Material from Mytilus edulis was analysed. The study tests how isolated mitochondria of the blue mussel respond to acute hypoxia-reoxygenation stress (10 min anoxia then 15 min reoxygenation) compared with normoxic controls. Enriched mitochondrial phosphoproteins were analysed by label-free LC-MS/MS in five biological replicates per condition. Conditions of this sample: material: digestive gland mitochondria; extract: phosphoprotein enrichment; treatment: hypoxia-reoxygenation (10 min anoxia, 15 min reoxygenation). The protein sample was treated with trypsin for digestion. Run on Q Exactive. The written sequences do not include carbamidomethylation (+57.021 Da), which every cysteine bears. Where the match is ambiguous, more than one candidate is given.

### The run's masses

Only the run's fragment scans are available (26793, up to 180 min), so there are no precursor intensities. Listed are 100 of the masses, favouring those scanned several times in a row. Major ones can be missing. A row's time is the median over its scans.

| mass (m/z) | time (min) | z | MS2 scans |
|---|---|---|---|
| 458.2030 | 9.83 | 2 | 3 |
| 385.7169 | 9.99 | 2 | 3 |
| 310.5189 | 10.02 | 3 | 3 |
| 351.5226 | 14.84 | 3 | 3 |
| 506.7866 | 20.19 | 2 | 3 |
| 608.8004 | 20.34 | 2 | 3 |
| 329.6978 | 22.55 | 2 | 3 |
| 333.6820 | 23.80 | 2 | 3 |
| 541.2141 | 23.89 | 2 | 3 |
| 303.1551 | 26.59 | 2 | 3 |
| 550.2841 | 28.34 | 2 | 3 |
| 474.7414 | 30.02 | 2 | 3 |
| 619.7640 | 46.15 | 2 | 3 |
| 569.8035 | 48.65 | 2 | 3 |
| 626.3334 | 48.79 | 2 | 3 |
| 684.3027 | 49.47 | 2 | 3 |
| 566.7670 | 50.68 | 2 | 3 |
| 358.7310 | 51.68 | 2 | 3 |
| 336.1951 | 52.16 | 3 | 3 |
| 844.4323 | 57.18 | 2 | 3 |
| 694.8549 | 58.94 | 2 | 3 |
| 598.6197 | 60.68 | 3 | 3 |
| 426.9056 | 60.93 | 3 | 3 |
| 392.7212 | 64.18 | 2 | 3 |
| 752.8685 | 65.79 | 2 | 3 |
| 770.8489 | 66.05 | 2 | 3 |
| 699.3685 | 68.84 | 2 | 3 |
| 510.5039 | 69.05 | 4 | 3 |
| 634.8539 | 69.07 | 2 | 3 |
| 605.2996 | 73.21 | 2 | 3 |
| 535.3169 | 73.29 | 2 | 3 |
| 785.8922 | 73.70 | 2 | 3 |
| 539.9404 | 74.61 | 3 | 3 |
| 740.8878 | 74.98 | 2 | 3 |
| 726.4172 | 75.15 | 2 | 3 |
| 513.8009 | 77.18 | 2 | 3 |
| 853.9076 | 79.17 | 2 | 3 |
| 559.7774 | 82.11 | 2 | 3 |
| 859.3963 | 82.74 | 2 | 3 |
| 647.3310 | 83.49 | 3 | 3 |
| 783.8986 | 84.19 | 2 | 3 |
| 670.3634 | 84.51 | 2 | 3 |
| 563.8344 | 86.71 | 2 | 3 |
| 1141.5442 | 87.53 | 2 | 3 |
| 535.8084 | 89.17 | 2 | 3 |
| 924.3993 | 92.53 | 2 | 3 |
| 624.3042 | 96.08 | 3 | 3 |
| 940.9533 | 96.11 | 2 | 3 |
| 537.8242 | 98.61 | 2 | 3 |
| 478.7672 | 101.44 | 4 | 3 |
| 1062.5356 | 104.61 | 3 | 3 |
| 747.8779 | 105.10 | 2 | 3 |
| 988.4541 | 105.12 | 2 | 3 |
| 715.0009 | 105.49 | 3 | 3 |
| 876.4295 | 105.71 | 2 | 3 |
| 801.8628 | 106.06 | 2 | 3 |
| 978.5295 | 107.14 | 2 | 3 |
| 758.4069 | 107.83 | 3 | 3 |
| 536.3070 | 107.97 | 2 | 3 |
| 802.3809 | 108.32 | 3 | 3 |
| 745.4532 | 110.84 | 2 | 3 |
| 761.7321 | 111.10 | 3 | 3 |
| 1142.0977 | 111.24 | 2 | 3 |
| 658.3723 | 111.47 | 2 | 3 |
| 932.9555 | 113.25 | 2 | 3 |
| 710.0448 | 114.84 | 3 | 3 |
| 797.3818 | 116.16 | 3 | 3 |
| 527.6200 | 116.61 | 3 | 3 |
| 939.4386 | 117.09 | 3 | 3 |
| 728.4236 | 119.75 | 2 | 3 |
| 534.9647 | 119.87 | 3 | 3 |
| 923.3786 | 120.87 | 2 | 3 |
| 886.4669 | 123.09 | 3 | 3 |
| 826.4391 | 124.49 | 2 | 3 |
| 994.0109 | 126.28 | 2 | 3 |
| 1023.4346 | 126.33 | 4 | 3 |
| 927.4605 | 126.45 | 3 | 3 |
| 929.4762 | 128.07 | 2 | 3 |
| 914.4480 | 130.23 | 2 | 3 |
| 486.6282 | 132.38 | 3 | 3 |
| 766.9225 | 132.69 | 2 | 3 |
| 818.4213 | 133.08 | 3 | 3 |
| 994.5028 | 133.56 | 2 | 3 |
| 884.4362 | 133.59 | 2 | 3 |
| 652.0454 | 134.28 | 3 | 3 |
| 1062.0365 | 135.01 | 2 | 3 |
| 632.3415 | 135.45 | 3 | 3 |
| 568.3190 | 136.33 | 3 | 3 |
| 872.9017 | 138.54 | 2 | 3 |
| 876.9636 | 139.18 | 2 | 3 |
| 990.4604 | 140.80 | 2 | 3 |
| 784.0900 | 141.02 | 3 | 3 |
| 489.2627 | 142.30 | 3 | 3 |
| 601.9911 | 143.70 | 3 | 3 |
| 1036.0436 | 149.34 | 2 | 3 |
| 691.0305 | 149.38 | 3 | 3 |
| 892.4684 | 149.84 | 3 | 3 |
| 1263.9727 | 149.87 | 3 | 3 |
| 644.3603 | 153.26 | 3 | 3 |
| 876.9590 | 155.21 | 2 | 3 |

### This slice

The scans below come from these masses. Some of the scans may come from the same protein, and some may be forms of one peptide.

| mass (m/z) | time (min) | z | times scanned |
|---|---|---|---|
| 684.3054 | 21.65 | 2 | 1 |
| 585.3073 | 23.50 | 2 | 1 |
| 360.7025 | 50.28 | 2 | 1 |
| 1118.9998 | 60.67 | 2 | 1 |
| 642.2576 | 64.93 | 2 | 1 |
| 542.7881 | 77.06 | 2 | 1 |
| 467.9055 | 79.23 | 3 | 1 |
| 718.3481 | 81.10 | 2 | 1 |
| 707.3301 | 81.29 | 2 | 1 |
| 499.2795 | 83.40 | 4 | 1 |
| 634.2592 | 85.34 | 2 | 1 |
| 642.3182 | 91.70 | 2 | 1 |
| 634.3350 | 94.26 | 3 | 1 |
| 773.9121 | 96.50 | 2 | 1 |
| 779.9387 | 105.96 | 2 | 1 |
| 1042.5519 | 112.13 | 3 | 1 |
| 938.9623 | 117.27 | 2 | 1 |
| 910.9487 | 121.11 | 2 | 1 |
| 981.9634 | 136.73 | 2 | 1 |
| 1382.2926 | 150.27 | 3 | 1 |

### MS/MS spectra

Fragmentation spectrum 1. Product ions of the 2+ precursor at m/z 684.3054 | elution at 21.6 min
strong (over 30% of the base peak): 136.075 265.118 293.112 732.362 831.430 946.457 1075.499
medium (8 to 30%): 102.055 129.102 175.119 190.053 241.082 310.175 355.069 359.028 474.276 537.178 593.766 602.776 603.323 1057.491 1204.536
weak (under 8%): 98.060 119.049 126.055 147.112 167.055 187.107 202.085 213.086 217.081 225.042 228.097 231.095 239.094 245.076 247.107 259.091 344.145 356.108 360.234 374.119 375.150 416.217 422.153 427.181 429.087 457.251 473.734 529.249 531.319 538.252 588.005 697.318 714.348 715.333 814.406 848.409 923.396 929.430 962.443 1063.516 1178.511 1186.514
Annotated peaks:
102.055 → imm E
136.075 → imm Y
175.119 → y1
217.081 → internal ED-CO
231.095 → internal EE-CO
241.082 → internal EE-H2O
245.076 → internal ED
259.091 → internal EE
265.118 → a2
293.112 → b2
344.145 → internal EDV
356.108 → internal EED-H2O
360.234 → y3
374.119 → internal EED
416.217 → y7^2
422.153 → b3
457.251 → y4-NH3
473.734 → y8^2
474.276 → y4
529.249 → y9-H2O^2
537.178 → b4
538.252 → y9^2
593.766 → y10-H2O^2
602.776 → y10^2
603.323 → y5
714.348 → y6-H2O
715.333 → y6-NH3
732.362 → y6
814.406 → y7-NH3
831.430 → y7
929.430 → y8-NH3
946.457 → y8
1057.491 → y9-H2O
1075.499 → y9
1204.536 → y10
Peptide: YEEDVEENGKR
Confidence: 99%
Other candidates: none close
From: Anion exchange protein (MEDL_18533, A0A8S3R493)

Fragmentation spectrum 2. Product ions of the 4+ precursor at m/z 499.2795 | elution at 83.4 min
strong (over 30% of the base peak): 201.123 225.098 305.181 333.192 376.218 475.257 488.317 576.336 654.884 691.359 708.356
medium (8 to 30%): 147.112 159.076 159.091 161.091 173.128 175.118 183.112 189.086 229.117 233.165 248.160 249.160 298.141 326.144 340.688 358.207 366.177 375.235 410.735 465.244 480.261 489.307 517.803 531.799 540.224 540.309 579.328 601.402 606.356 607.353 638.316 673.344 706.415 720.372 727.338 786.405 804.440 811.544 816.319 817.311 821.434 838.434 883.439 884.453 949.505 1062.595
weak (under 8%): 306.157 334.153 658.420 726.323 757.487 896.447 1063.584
Annotated peaks:
147.112 → y1
248.160 → y2
305.181 → y3
358.207 → y4-H2O
366.177 → internal DLH
376.218 → y4
410.735 → b7^2
465.244 → internal DLHV
475.257 → b8^2
489.307 → y5
531.799 → b9^2
576.336 → y6
607.353 → b5
673.344 → y7-H2O
691.359 → y7
706.415 → b6
804.440 → y8
949.505 → b8
1062.595 → b9
Peptide: LKDLHVNELQLDSLAGTK
Confidence: 99%
Other candidates: none close
From: FAS1 domain-containing protein (MEDL_61382, A0A8S3V683)

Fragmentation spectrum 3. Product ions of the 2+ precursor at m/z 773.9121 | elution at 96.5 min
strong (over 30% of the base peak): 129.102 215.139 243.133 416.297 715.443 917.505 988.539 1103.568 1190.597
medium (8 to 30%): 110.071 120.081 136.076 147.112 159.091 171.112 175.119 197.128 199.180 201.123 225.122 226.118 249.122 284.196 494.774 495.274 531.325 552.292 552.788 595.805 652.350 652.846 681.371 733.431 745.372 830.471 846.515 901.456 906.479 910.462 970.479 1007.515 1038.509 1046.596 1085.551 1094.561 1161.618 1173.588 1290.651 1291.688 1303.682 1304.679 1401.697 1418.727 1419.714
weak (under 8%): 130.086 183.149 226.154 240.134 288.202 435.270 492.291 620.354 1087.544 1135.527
Annotated peaks:
120.081 → imm F
175.119 → y1
240.134 → b2-NH3
435.270 → y3
492.291 → y4
620.354 → y5
733.431 → y6
846.515 → y7
910.462 → b8-NH3
1038.509 → b9-NH3
1046.596 → y9
1094.561 → b10-H2O
1161.618 → y10
1290.651 → y11
1401.697 → y12-NH3
1418.727 → y12
Peptide: KQEDEAIIQGLFR
Confidence: 99%
Other candidates: none close
From: PI4KA (MEDL_48710, A0A8S3TXU0)

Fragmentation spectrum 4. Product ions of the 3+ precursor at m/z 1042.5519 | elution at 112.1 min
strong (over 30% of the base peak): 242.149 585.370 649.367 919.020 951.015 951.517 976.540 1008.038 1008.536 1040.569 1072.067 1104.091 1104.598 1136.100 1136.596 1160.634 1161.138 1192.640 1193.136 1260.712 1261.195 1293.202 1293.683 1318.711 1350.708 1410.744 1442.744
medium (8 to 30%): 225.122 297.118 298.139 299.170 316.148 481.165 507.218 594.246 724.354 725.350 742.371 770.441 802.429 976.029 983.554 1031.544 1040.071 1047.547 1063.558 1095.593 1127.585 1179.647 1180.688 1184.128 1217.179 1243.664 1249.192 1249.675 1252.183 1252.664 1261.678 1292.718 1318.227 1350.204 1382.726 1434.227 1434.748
Annotated peaks:
225.122 → b2-NH3
242.149 → b2
298.139 → internal DSL-H2O
299.170 → b3
316.148 → internal DSL
585.370 → y5-CH4SO
649.367 → y5
724.354 → b7-H2O
725.350 → b7-NH3
742.371 → b7
802.429 → y14^2
919.020 → y17-CH4SO^2
951.015 → y17^2
951.517 → y17^2+i
983.554 → y9-CH4SO
1008.038 → y18^2
1008.536 → y18^2+i
1031.544 → b19-NH3^2
1040.071 → y19-CH4SO^2
1040.569 → y19-CH4SO^2+i
1047.547 → y9
1063.558 → y19-NH3^2
1072.067 → y19^2
1104.091 → y20-CH4SO^2
1104.598 → y20-CH4SO^2+i
1127.585 → y20-NH3^2
1136.100 → y20^2
1136.596 → y20^2+i
1160.634 → y21-CH4SO^2
1161.138 → y21-CH4SO^2+i
1184.128 → y21-NH3^2
1192.640 → y21^2
1193.136 → y21^2+i
1217.179 → y22-CH4SO^2
1243.664 → y11
1249.192 → y22^2
1350.204 → y24^2
1382.726 → y12-NH3
1410.744 → y26-CH4SO^2
1434.227 → y26-NH3^2
1442.744 → y26^2
Peptide: LQGQDSLLQQNPSLGFRPVPSVDM(ox)TLIR
Confidence: 99%
Other candidates: none close
From: ATP1B (MEDL_16794, A0A8S3R2X9)

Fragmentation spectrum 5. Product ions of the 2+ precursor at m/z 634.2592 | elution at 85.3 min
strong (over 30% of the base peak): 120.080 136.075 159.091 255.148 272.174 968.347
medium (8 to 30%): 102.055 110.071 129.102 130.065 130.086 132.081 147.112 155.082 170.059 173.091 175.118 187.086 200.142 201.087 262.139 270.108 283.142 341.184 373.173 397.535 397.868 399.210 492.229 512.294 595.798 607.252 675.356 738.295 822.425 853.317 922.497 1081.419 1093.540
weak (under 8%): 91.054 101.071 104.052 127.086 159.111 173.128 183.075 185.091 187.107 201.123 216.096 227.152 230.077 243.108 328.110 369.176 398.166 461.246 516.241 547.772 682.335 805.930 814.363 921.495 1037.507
Annotated peaks:
102.055 → imm E
104.052 → imm M
129.102 → y1-H2O
130.086 → y1-NH3
147.112 → y1
159.091 → imm W
262.139 → y2
272.174 → a2
373.173 → y3-H2O
492.229 → y4
607.252 → y5
738.295 → y6
853.317 → y7
968.347 → y8
Peptide: WLDDMDTEDK
Confidence: 99%
Other candidates: none close
From: Anion exchange protein (MEDL_18533, A0A8S3R493)

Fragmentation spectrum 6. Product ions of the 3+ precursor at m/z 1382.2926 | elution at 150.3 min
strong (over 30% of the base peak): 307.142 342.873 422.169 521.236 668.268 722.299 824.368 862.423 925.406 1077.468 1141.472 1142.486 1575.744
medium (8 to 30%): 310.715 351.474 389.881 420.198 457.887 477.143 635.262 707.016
Annotated peaks:
307.142 → y2
422.169 → y3
521.236 → y4
635.262 → b6
668.268 → y5
722.299 → b7
824.368 → y7
925.406 → y8
1141.472 → y10
1575.744 → b15
Peptide: ADPTSYSPLTDNLEAYLQFYENQNQVTDTGVM(ox)VDCK as its M+2 isotope
Confidence: 75%
Other candidates: none close
From: ATP1B (MEDL_16794, A0A8S3R2X9), if the peptide is right

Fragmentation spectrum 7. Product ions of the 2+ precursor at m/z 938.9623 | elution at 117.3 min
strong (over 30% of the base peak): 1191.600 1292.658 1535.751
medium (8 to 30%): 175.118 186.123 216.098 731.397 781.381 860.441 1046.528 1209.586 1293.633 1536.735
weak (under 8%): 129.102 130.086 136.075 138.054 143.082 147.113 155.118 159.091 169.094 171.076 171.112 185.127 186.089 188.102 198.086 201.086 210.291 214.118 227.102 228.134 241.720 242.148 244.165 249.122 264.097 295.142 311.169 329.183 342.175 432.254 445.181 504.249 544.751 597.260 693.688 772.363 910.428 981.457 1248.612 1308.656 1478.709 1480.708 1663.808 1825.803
Annotated peaks:
136.075 → imm Y
159.091 → imm W
175.118 → y1
185.127 → internal LA
186.123 → a2
201.086 → internal AE
214.118 → b2
228.134 → internal VQ
342.175 → b3
597.260 → y5
781.381 → y7
910.428 → y8
981.457 → y9
1191.600 → y11
1292.658 → y12
1478.709 → y13
1535.751 → y14
1663.808 → y15
Peptide: NVQGWTPLAEAISYGDR
Confidence: 99%
Other candidates: none close
From: ANKRD13 (MEDL_61735, A0A8S3V596)

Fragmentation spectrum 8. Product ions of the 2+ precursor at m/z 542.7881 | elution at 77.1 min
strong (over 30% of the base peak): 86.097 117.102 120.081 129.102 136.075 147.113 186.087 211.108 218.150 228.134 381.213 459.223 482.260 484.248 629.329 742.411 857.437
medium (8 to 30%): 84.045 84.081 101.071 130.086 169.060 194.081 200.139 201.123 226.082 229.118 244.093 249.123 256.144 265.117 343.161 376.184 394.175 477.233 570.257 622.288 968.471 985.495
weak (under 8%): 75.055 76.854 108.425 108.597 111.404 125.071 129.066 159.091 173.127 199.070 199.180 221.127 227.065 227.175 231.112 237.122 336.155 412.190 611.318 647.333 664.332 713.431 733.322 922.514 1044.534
Annotated peaks:
84.045 → imm Q-NH3
84.081 → imm K-NH3
86.097 → imm L/I
101.071 → imm Q
120.081 → imm F
129.102 → y1-H2O
130.086 → y1-NH3
136.075 → imm Y
147.113 → y1
200.139 → a2
201.123 → y2-NH3
211.108 → b2-NH3
218.150 → y2
221.127 → internal FT-CO
228.134 → b2
229.118 → internal DI
231.112 → internal FT-H2O
237.122 → internal TY-CO
244.093 → internal QD
249.123 → internal FT
265.117 → internal TY
336.155 → internal TYA
343.161 → b3
376.184 → internal DIF
381.213 → y3
477.233 → internal DIFT
482.260 → y4
484.248 → y8-H2O^2
611.318 → y5-H2O
629.329 → y5
742.411 → y6
857.437 → y7
968.471 → y8-NH3
985.495 → y8
Peptide: VQDIFTYAK
Confidence: 99%
Other candidates: none close
From: SLC7A8 (MEDL_2940, A0A8S3PUT1)

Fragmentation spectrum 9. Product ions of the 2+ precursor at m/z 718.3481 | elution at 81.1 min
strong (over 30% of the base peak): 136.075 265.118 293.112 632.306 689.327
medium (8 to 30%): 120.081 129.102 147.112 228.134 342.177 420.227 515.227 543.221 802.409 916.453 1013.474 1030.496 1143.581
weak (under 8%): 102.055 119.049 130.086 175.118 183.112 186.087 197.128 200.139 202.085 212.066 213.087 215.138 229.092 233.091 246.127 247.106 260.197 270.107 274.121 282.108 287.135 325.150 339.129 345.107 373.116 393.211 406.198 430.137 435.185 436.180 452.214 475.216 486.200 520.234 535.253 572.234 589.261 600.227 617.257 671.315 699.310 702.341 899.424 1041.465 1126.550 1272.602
Annotated peaks:
102.055 → imm E
129.102 → y1-H2O
130.086 → y1-NH3
136.075 → imm Y
147.112 → y1
200.139 → internal LN-CO
213.087 → internal PD
228.134 → internal LN
229.092 → internal NN
246.127 → internal CI-CO
260.197 → y2
265.118 → a2
270.107 → internal GPD
274.121 → internal CI
293.112 → b2
342.177 → internal LNN
373.116 → internal PDC
406.198 → b3
420.227 → y3
430.137 → internal GPDC
486.200 → internal PDCI
520.234 → b4
535.253 → y4
617.257 → b5-NH3
632.306 → y5
671.315 → y6-H2O
689.327 → y6
802.409 → y7
899.424 → y8-NH3
916.453 → y8
1013.474 → y9-NH3
1030.496 → y9
1126.550 → y10-NH3
1143.581 → y10
Peptide: YELNNLGPDCIK
Confidence: 99%
Other candidates: none close
From: ATP1B (MEDL_16794, A0A8S3R2X9)

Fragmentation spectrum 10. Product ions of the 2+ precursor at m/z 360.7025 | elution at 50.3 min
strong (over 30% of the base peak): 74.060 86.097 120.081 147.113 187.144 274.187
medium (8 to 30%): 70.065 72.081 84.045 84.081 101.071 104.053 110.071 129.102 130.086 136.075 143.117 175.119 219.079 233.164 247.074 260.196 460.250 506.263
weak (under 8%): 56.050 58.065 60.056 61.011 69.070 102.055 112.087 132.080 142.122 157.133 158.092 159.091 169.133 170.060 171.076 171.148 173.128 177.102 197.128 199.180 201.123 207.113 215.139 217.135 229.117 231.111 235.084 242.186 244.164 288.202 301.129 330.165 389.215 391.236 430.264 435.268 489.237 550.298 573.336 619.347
Annotated peaks: no assignments
Peptide: not identified

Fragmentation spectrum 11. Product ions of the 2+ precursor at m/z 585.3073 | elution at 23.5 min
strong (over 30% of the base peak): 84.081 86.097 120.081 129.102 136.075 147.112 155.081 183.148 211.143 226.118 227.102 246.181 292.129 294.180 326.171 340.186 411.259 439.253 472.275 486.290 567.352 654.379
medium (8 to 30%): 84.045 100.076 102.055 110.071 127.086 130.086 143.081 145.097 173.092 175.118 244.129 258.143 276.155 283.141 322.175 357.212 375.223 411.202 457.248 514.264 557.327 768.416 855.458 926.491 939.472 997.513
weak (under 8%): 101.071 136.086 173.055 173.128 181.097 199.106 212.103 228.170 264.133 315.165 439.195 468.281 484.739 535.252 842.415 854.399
Annotated peaks:
84.045 → imm E-H2O
84.081 → imm K-NH3
86.097 → imm L/I
102.055 → imm E
129.102 → y1-H2O
130.086 → y1-NH3
145.097 → a2
147.112 → y1
155.081 → b2-H2O
173.092 → b2
226.118 → b3-H2O
244.129 → b3
258.143 → y2-H2O
276.155 → y2
283.141 → internal NPA
315.165 → b4
322.175 → internal PIE-H2O
340.186 → internal PIE
468.281 → y4-H2O
486.290 → y4
557.327 → y5
654.379 → y6
768.416 → y7
855.458 → y8
926.491 → y9
Peptide: ATAASNPAPIEK
Confidence: 90%
Other candidates: none close
From: PI4KA (MEDL_48710, A0A8S3TXU0)

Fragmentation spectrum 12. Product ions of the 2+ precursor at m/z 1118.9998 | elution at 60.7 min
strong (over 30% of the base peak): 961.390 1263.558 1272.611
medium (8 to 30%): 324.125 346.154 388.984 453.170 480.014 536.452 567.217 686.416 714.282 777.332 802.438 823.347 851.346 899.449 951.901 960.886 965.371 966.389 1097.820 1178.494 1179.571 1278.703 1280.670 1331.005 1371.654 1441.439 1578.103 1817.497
Annotated peaks:
324.125 → b3
453.170 → b4
567.217 → b5
714.282 → b6
823.347 → a7
851.346 → b7
899.449 → y8
951.901 → b16-H2O^2
960.886 → b16^2
965.371 → b8
1272.611 → y11
Peptide: GEHENFHNPFEHTETNIGK
Confidence: 90%
Other candidates: none close
From: SLC7A8 (MEDL_2940, A0A8S3PUT1)

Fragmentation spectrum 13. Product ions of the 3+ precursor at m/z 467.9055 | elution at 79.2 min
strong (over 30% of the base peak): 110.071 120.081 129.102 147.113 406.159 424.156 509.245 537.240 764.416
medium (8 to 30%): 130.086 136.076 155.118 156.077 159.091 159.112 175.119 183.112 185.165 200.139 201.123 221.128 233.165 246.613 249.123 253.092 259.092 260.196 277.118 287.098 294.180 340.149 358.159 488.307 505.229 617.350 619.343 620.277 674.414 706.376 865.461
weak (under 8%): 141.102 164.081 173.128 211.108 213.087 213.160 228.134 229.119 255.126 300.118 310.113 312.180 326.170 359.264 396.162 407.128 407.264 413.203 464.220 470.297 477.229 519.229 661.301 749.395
Annotated peaks:
110.071 → imm H
129.102 → y1-H2O
130.086 → y1-NH3
136.076 → imm Y
147.113 → y1
287.098 → internal GDN
310.113 → b3
396.162 → a4
407.128 → b4-NH3
424.156 → b4
509.245 → a5
519.229 → b5-H2O
537.240 → b5
619.343 → y5-NH3
620.277 → b6-H2O
764.416 → y6
Peptide: HGDNITQIYVNK
Confidence: 85%
Other candidates: none close
From: GNRHR (MEDL_11068, A0A8S3QL17)

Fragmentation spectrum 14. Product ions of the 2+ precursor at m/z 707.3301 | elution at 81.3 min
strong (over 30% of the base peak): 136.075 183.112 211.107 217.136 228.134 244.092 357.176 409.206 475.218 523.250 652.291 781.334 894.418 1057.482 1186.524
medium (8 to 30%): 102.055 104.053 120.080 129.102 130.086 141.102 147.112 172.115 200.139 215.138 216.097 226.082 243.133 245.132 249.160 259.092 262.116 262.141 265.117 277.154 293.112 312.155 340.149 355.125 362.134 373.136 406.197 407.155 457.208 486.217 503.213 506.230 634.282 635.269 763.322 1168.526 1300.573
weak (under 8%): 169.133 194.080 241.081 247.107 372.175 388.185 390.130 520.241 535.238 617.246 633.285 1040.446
Annotated peaks: no assignments
Peptide: unknown

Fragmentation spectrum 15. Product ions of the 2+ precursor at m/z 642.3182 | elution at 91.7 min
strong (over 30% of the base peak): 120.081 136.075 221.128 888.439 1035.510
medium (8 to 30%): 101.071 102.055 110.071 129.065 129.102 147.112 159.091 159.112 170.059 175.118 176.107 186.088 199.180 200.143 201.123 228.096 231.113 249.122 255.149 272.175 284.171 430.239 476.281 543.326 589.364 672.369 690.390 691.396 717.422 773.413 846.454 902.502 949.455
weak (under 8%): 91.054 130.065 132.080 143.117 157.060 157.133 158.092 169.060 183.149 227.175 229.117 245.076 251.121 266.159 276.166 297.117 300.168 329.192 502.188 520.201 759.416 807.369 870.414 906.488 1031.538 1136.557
Annotated peaks:
102.055 → imm E
120.081 → imm F
158.092 → y1-NH3
175.118 → y1
221.128 → a2
231.113 → b2-H2O
249.122 → b2
255.149 → y2-NH3
272.175 → y2
329.192 → y3
430.239 → y4
543.326 → y5
672.369 → y6
773.413 → y7
888.439 → y8
1035.510 → y9
1136.557 → y10
Peptide: FTFDTEITGPR
Confidence: 99%
Other candidates: none close
From: P-type Cu(+) transporter (MEDL_5641, A0A8S3Q6R1)

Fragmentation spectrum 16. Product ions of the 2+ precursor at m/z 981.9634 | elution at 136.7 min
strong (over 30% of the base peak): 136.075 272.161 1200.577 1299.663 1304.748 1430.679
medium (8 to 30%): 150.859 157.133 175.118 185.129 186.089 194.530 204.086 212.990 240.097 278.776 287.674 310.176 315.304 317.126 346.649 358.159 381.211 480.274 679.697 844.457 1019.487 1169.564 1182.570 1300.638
Annotated peaks:
136.075 → imm Y
157.133 → a2
185.129 → b2
272.161 → b3
310.176 → y2
358.159 → internal DEI
381.211 → y3
480.274 → y4
1182.570 → y10-H2O
1200.577 → y10
1299.663 → y11
1430.679 → y12
Peptide: AISNM(ox)MVDEIFSEVAYK
Confidence: 85%
Other candidates: AISNMM(ox)VDEIFSEVAYK (10%)
Same sequence; the site is what is uncertain.
From: Anion exchange protein (MEDL_18533, A0A8S3R493)

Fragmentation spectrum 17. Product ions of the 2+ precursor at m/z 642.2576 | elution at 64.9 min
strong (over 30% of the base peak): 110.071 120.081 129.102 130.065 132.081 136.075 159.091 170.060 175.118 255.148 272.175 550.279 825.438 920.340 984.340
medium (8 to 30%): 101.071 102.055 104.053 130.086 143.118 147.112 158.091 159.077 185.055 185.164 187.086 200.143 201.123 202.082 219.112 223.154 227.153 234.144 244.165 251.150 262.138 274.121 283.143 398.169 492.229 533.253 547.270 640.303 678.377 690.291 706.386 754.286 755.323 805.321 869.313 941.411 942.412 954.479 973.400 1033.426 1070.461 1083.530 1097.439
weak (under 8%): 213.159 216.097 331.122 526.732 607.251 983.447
Compared with scan 5, this peptide measures about 16.00 Da heavier. The peaks in common include that scan's y1, y2, y4 and y5. Shifted by that mass: that scan's y6 to 754.286, y7 to 869.313, y8 to 984.340.
Annotated peaks:
102.055 → imm E
104.053 → imm M
129.102 → y1-H2O
130.086 → y1-NH3
147.112 → y1
159.091 → imm W
262.138 → y2
272.175 → a2
492.229 → y4
607.251 → y5
690.291 → y6-CH4SO
754.286 → y6
805.321 → y7-CH4SO
869.313 → y7
920.340 → y8-CH4SO
984.340 → y8
1033.426 → y9-CH4SO
1097.439 → y9
Peptide: WLDDM(ox)DTEDK
Confidence: 99%
Other candidates: none close
From: Anion exchange protein (MEDL_18533, A0A8S3R493)

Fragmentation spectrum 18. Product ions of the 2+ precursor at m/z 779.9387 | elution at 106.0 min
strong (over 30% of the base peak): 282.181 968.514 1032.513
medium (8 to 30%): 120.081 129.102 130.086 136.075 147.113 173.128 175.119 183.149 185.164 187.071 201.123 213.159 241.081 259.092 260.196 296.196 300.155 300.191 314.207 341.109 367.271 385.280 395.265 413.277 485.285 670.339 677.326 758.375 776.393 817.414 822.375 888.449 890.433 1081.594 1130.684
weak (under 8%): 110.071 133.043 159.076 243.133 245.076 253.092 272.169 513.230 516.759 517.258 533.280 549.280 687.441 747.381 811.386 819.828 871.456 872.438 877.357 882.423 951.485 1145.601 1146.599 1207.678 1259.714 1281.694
Annotated peaks: no assignments
Peptide: none found

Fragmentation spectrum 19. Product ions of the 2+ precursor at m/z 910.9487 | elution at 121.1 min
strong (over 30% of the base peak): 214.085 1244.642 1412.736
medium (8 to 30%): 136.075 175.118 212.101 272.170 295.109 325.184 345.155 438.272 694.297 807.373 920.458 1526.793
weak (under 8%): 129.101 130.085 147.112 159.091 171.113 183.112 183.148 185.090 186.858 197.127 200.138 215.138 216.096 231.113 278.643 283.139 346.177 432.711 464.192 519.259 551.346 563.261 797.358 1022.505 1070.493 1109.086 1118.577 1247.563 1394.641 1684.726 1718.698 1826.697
Annotated peaks:
175.118 → y1
212.101 → internal NP
231.113 → b2-CH4SO
283.139 → internal NPA
295.109 → b2
325.184 → internal PNI
345.155 → b3-CH4SO
438.272 → internal PNIL
464.192 → y3
563.261 → y4
694.297 → y5
807.373 → y6
920.458 → y7
1244.642 → y10
1412.736 → y12
1526.793 → y13
Peptide: FM(ox)NPAPNILIMVECR
Confidence: 99%
Other candidates: none close
From: ATP1B (MEDL_16794, A0A8S3R2X9)

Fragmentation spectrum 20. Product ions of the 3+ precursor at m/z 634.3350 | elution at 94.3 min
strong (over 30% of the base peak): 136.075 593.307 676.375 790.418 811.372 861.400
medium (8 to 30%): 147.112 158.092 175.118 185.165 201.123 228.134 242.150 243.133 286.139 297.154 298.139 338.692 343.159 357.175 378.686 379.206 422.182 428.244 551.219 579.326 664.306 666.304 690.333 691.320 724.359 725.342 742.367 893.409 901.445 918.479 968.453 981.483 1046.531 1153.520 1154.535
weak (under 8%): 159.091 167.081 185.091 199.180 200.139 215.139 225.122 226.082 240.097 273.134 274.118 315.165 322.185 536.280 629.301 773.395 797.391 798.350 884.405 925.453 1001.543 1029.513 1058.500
Compared with scan 4, this peptide measures about 1224.65 Da lighter. Recurring here: that scan's b2 and b7. Moved by the same mass, divided by the ion's charge: that scan's y17^2 to 338.692 (y6^2 here).
Annotated peaks:
158.092 → y1-NH3
175.118 → y1
225.122 → b2-NH3
242.150 → b2
322.185 → y2
338.692 → y6^2
379.206 → y3
579.326 → y5
676.375 → y6
724.359 → b7-H2O
725.342 → b7-NH3
742.367 → b7
773.395 → y7-NH3
790.418 → y7
901.445 → y8-NH3
918.479 → y8
1029.513 → y9-NH3
1046.531 → y9
Peptide: LQGQDSLLQQNPSLGFR
Confidence: 99%
Other candidates: none close
From: ATP1B (MEDL_16794, A0A8S3R2X9)

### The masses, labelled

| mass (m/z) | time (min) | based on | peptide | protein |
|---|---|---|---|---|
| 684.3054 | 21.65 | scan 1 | YEEDVEENGKR | Anion exchange protein (A0A8S3R493) |
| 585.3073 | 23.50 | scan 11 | ATAASNPAPIEK | PI4KA (A0A8S3TXU0) |
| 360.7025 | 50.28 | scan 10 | unknown | - |
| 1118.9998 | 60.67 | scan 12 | GEHENFHNPFEHTETNIGK | SLC7A8 (A0A8S3PUT1) |
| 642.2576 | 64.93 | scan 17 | WLDDM(ox)DTEDK | Anion exchange protein (A0A8S3R493) |
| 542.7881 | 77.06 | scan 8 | VQDIFTYAK | SLC7A8 (A0A8S3PUT1) |
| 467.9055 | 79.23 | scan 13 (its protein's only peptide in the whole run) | HGDNITQIYVNK | GNRHR (A0A8S3QL17) (rests on one peptide) |
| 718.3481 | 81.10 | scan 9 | YELNNLGPDCIK | ATP1B (A0A8S3R2X9) |
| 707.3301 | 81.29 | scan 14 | unknown | - |
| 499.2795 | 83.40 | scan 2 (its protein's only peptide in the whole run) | LKDLHVNELQLDSLAGTK | FAS1 domain-containing protein (A0A8S3V683) (rests on one peptide) |
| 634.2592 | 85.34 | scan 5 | WLDDMDTEDK | Anion exchange protein (A0A8S3R493) |
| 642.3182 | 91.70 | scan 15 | FTFDTEITGPR | P-type Cu(+) transporter (A0A8S3Q6R1) |
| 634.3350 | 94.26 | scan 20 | LQGQDSLLQQNPSLGFR | ATP1B (A0A8S3R2X9) |
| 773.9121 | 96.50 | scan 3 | KQEDEAIIQGLFR | PI4KA (A0A8S3TXU0) |
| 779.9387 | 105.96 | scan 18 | unknown | - |
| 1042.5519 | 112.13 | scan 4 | LQGQDSLLQQNPSLGFRPVPSVDM(ox)TLIR | ATP1B (A0A8S3R2X9) |
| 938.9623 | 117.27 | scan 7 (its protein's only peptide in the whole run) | NVQGWTPLAEAISYGDR | ANKRD13 (A0A8S3V596) (rests on one peptide) |
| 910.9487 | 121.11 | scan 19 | FM(ox)NPAPNILIMVECR | ATP1B (A0A8S3R2X9) |
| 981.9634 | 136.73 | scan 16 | AISNM(ox)MVDEIFSEVAYK (site uncertain) | Anion exchange protein (A0A8S3R493) |
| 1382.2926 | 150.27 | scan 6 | ADPTSYSPLTDNLEAYLQFYENQNQVTDTGVM(ox)VDCK as its M+2 isotope (uncertain) | ATP1B (A0A8S3R2X9), if the peptide is right |

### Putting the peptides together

- Scans 1, 5, 16 and 17: 3 peptides of Anion exchange protein (MEDL_18533, A0A8S3R493). These scans cover residues 68-78, 279-295 and 916-925 of its 1028 residues.
- Scans 3 and 11: 2 peptides of PI4KA (MEDL_48710, A0A8S3TXU0). These scans cover residues 18-29 and 1363-1375 of its 1492 residues.
- Scans 4, 9, 19 and 20: 4 peptides of ATP1B (MEDL_16794, A0A8S3R2X9). These scans cover residues 85-112, 168-179 and 274-288 of its 312 residues. Scan 6 may belong here too.
- Scans 8 and 12: 2 peptides of SLC7A8 (MEDL_2940, A0A8S3PUT1). These scans cover residues 184-192 and 210-228 of its 506 residues.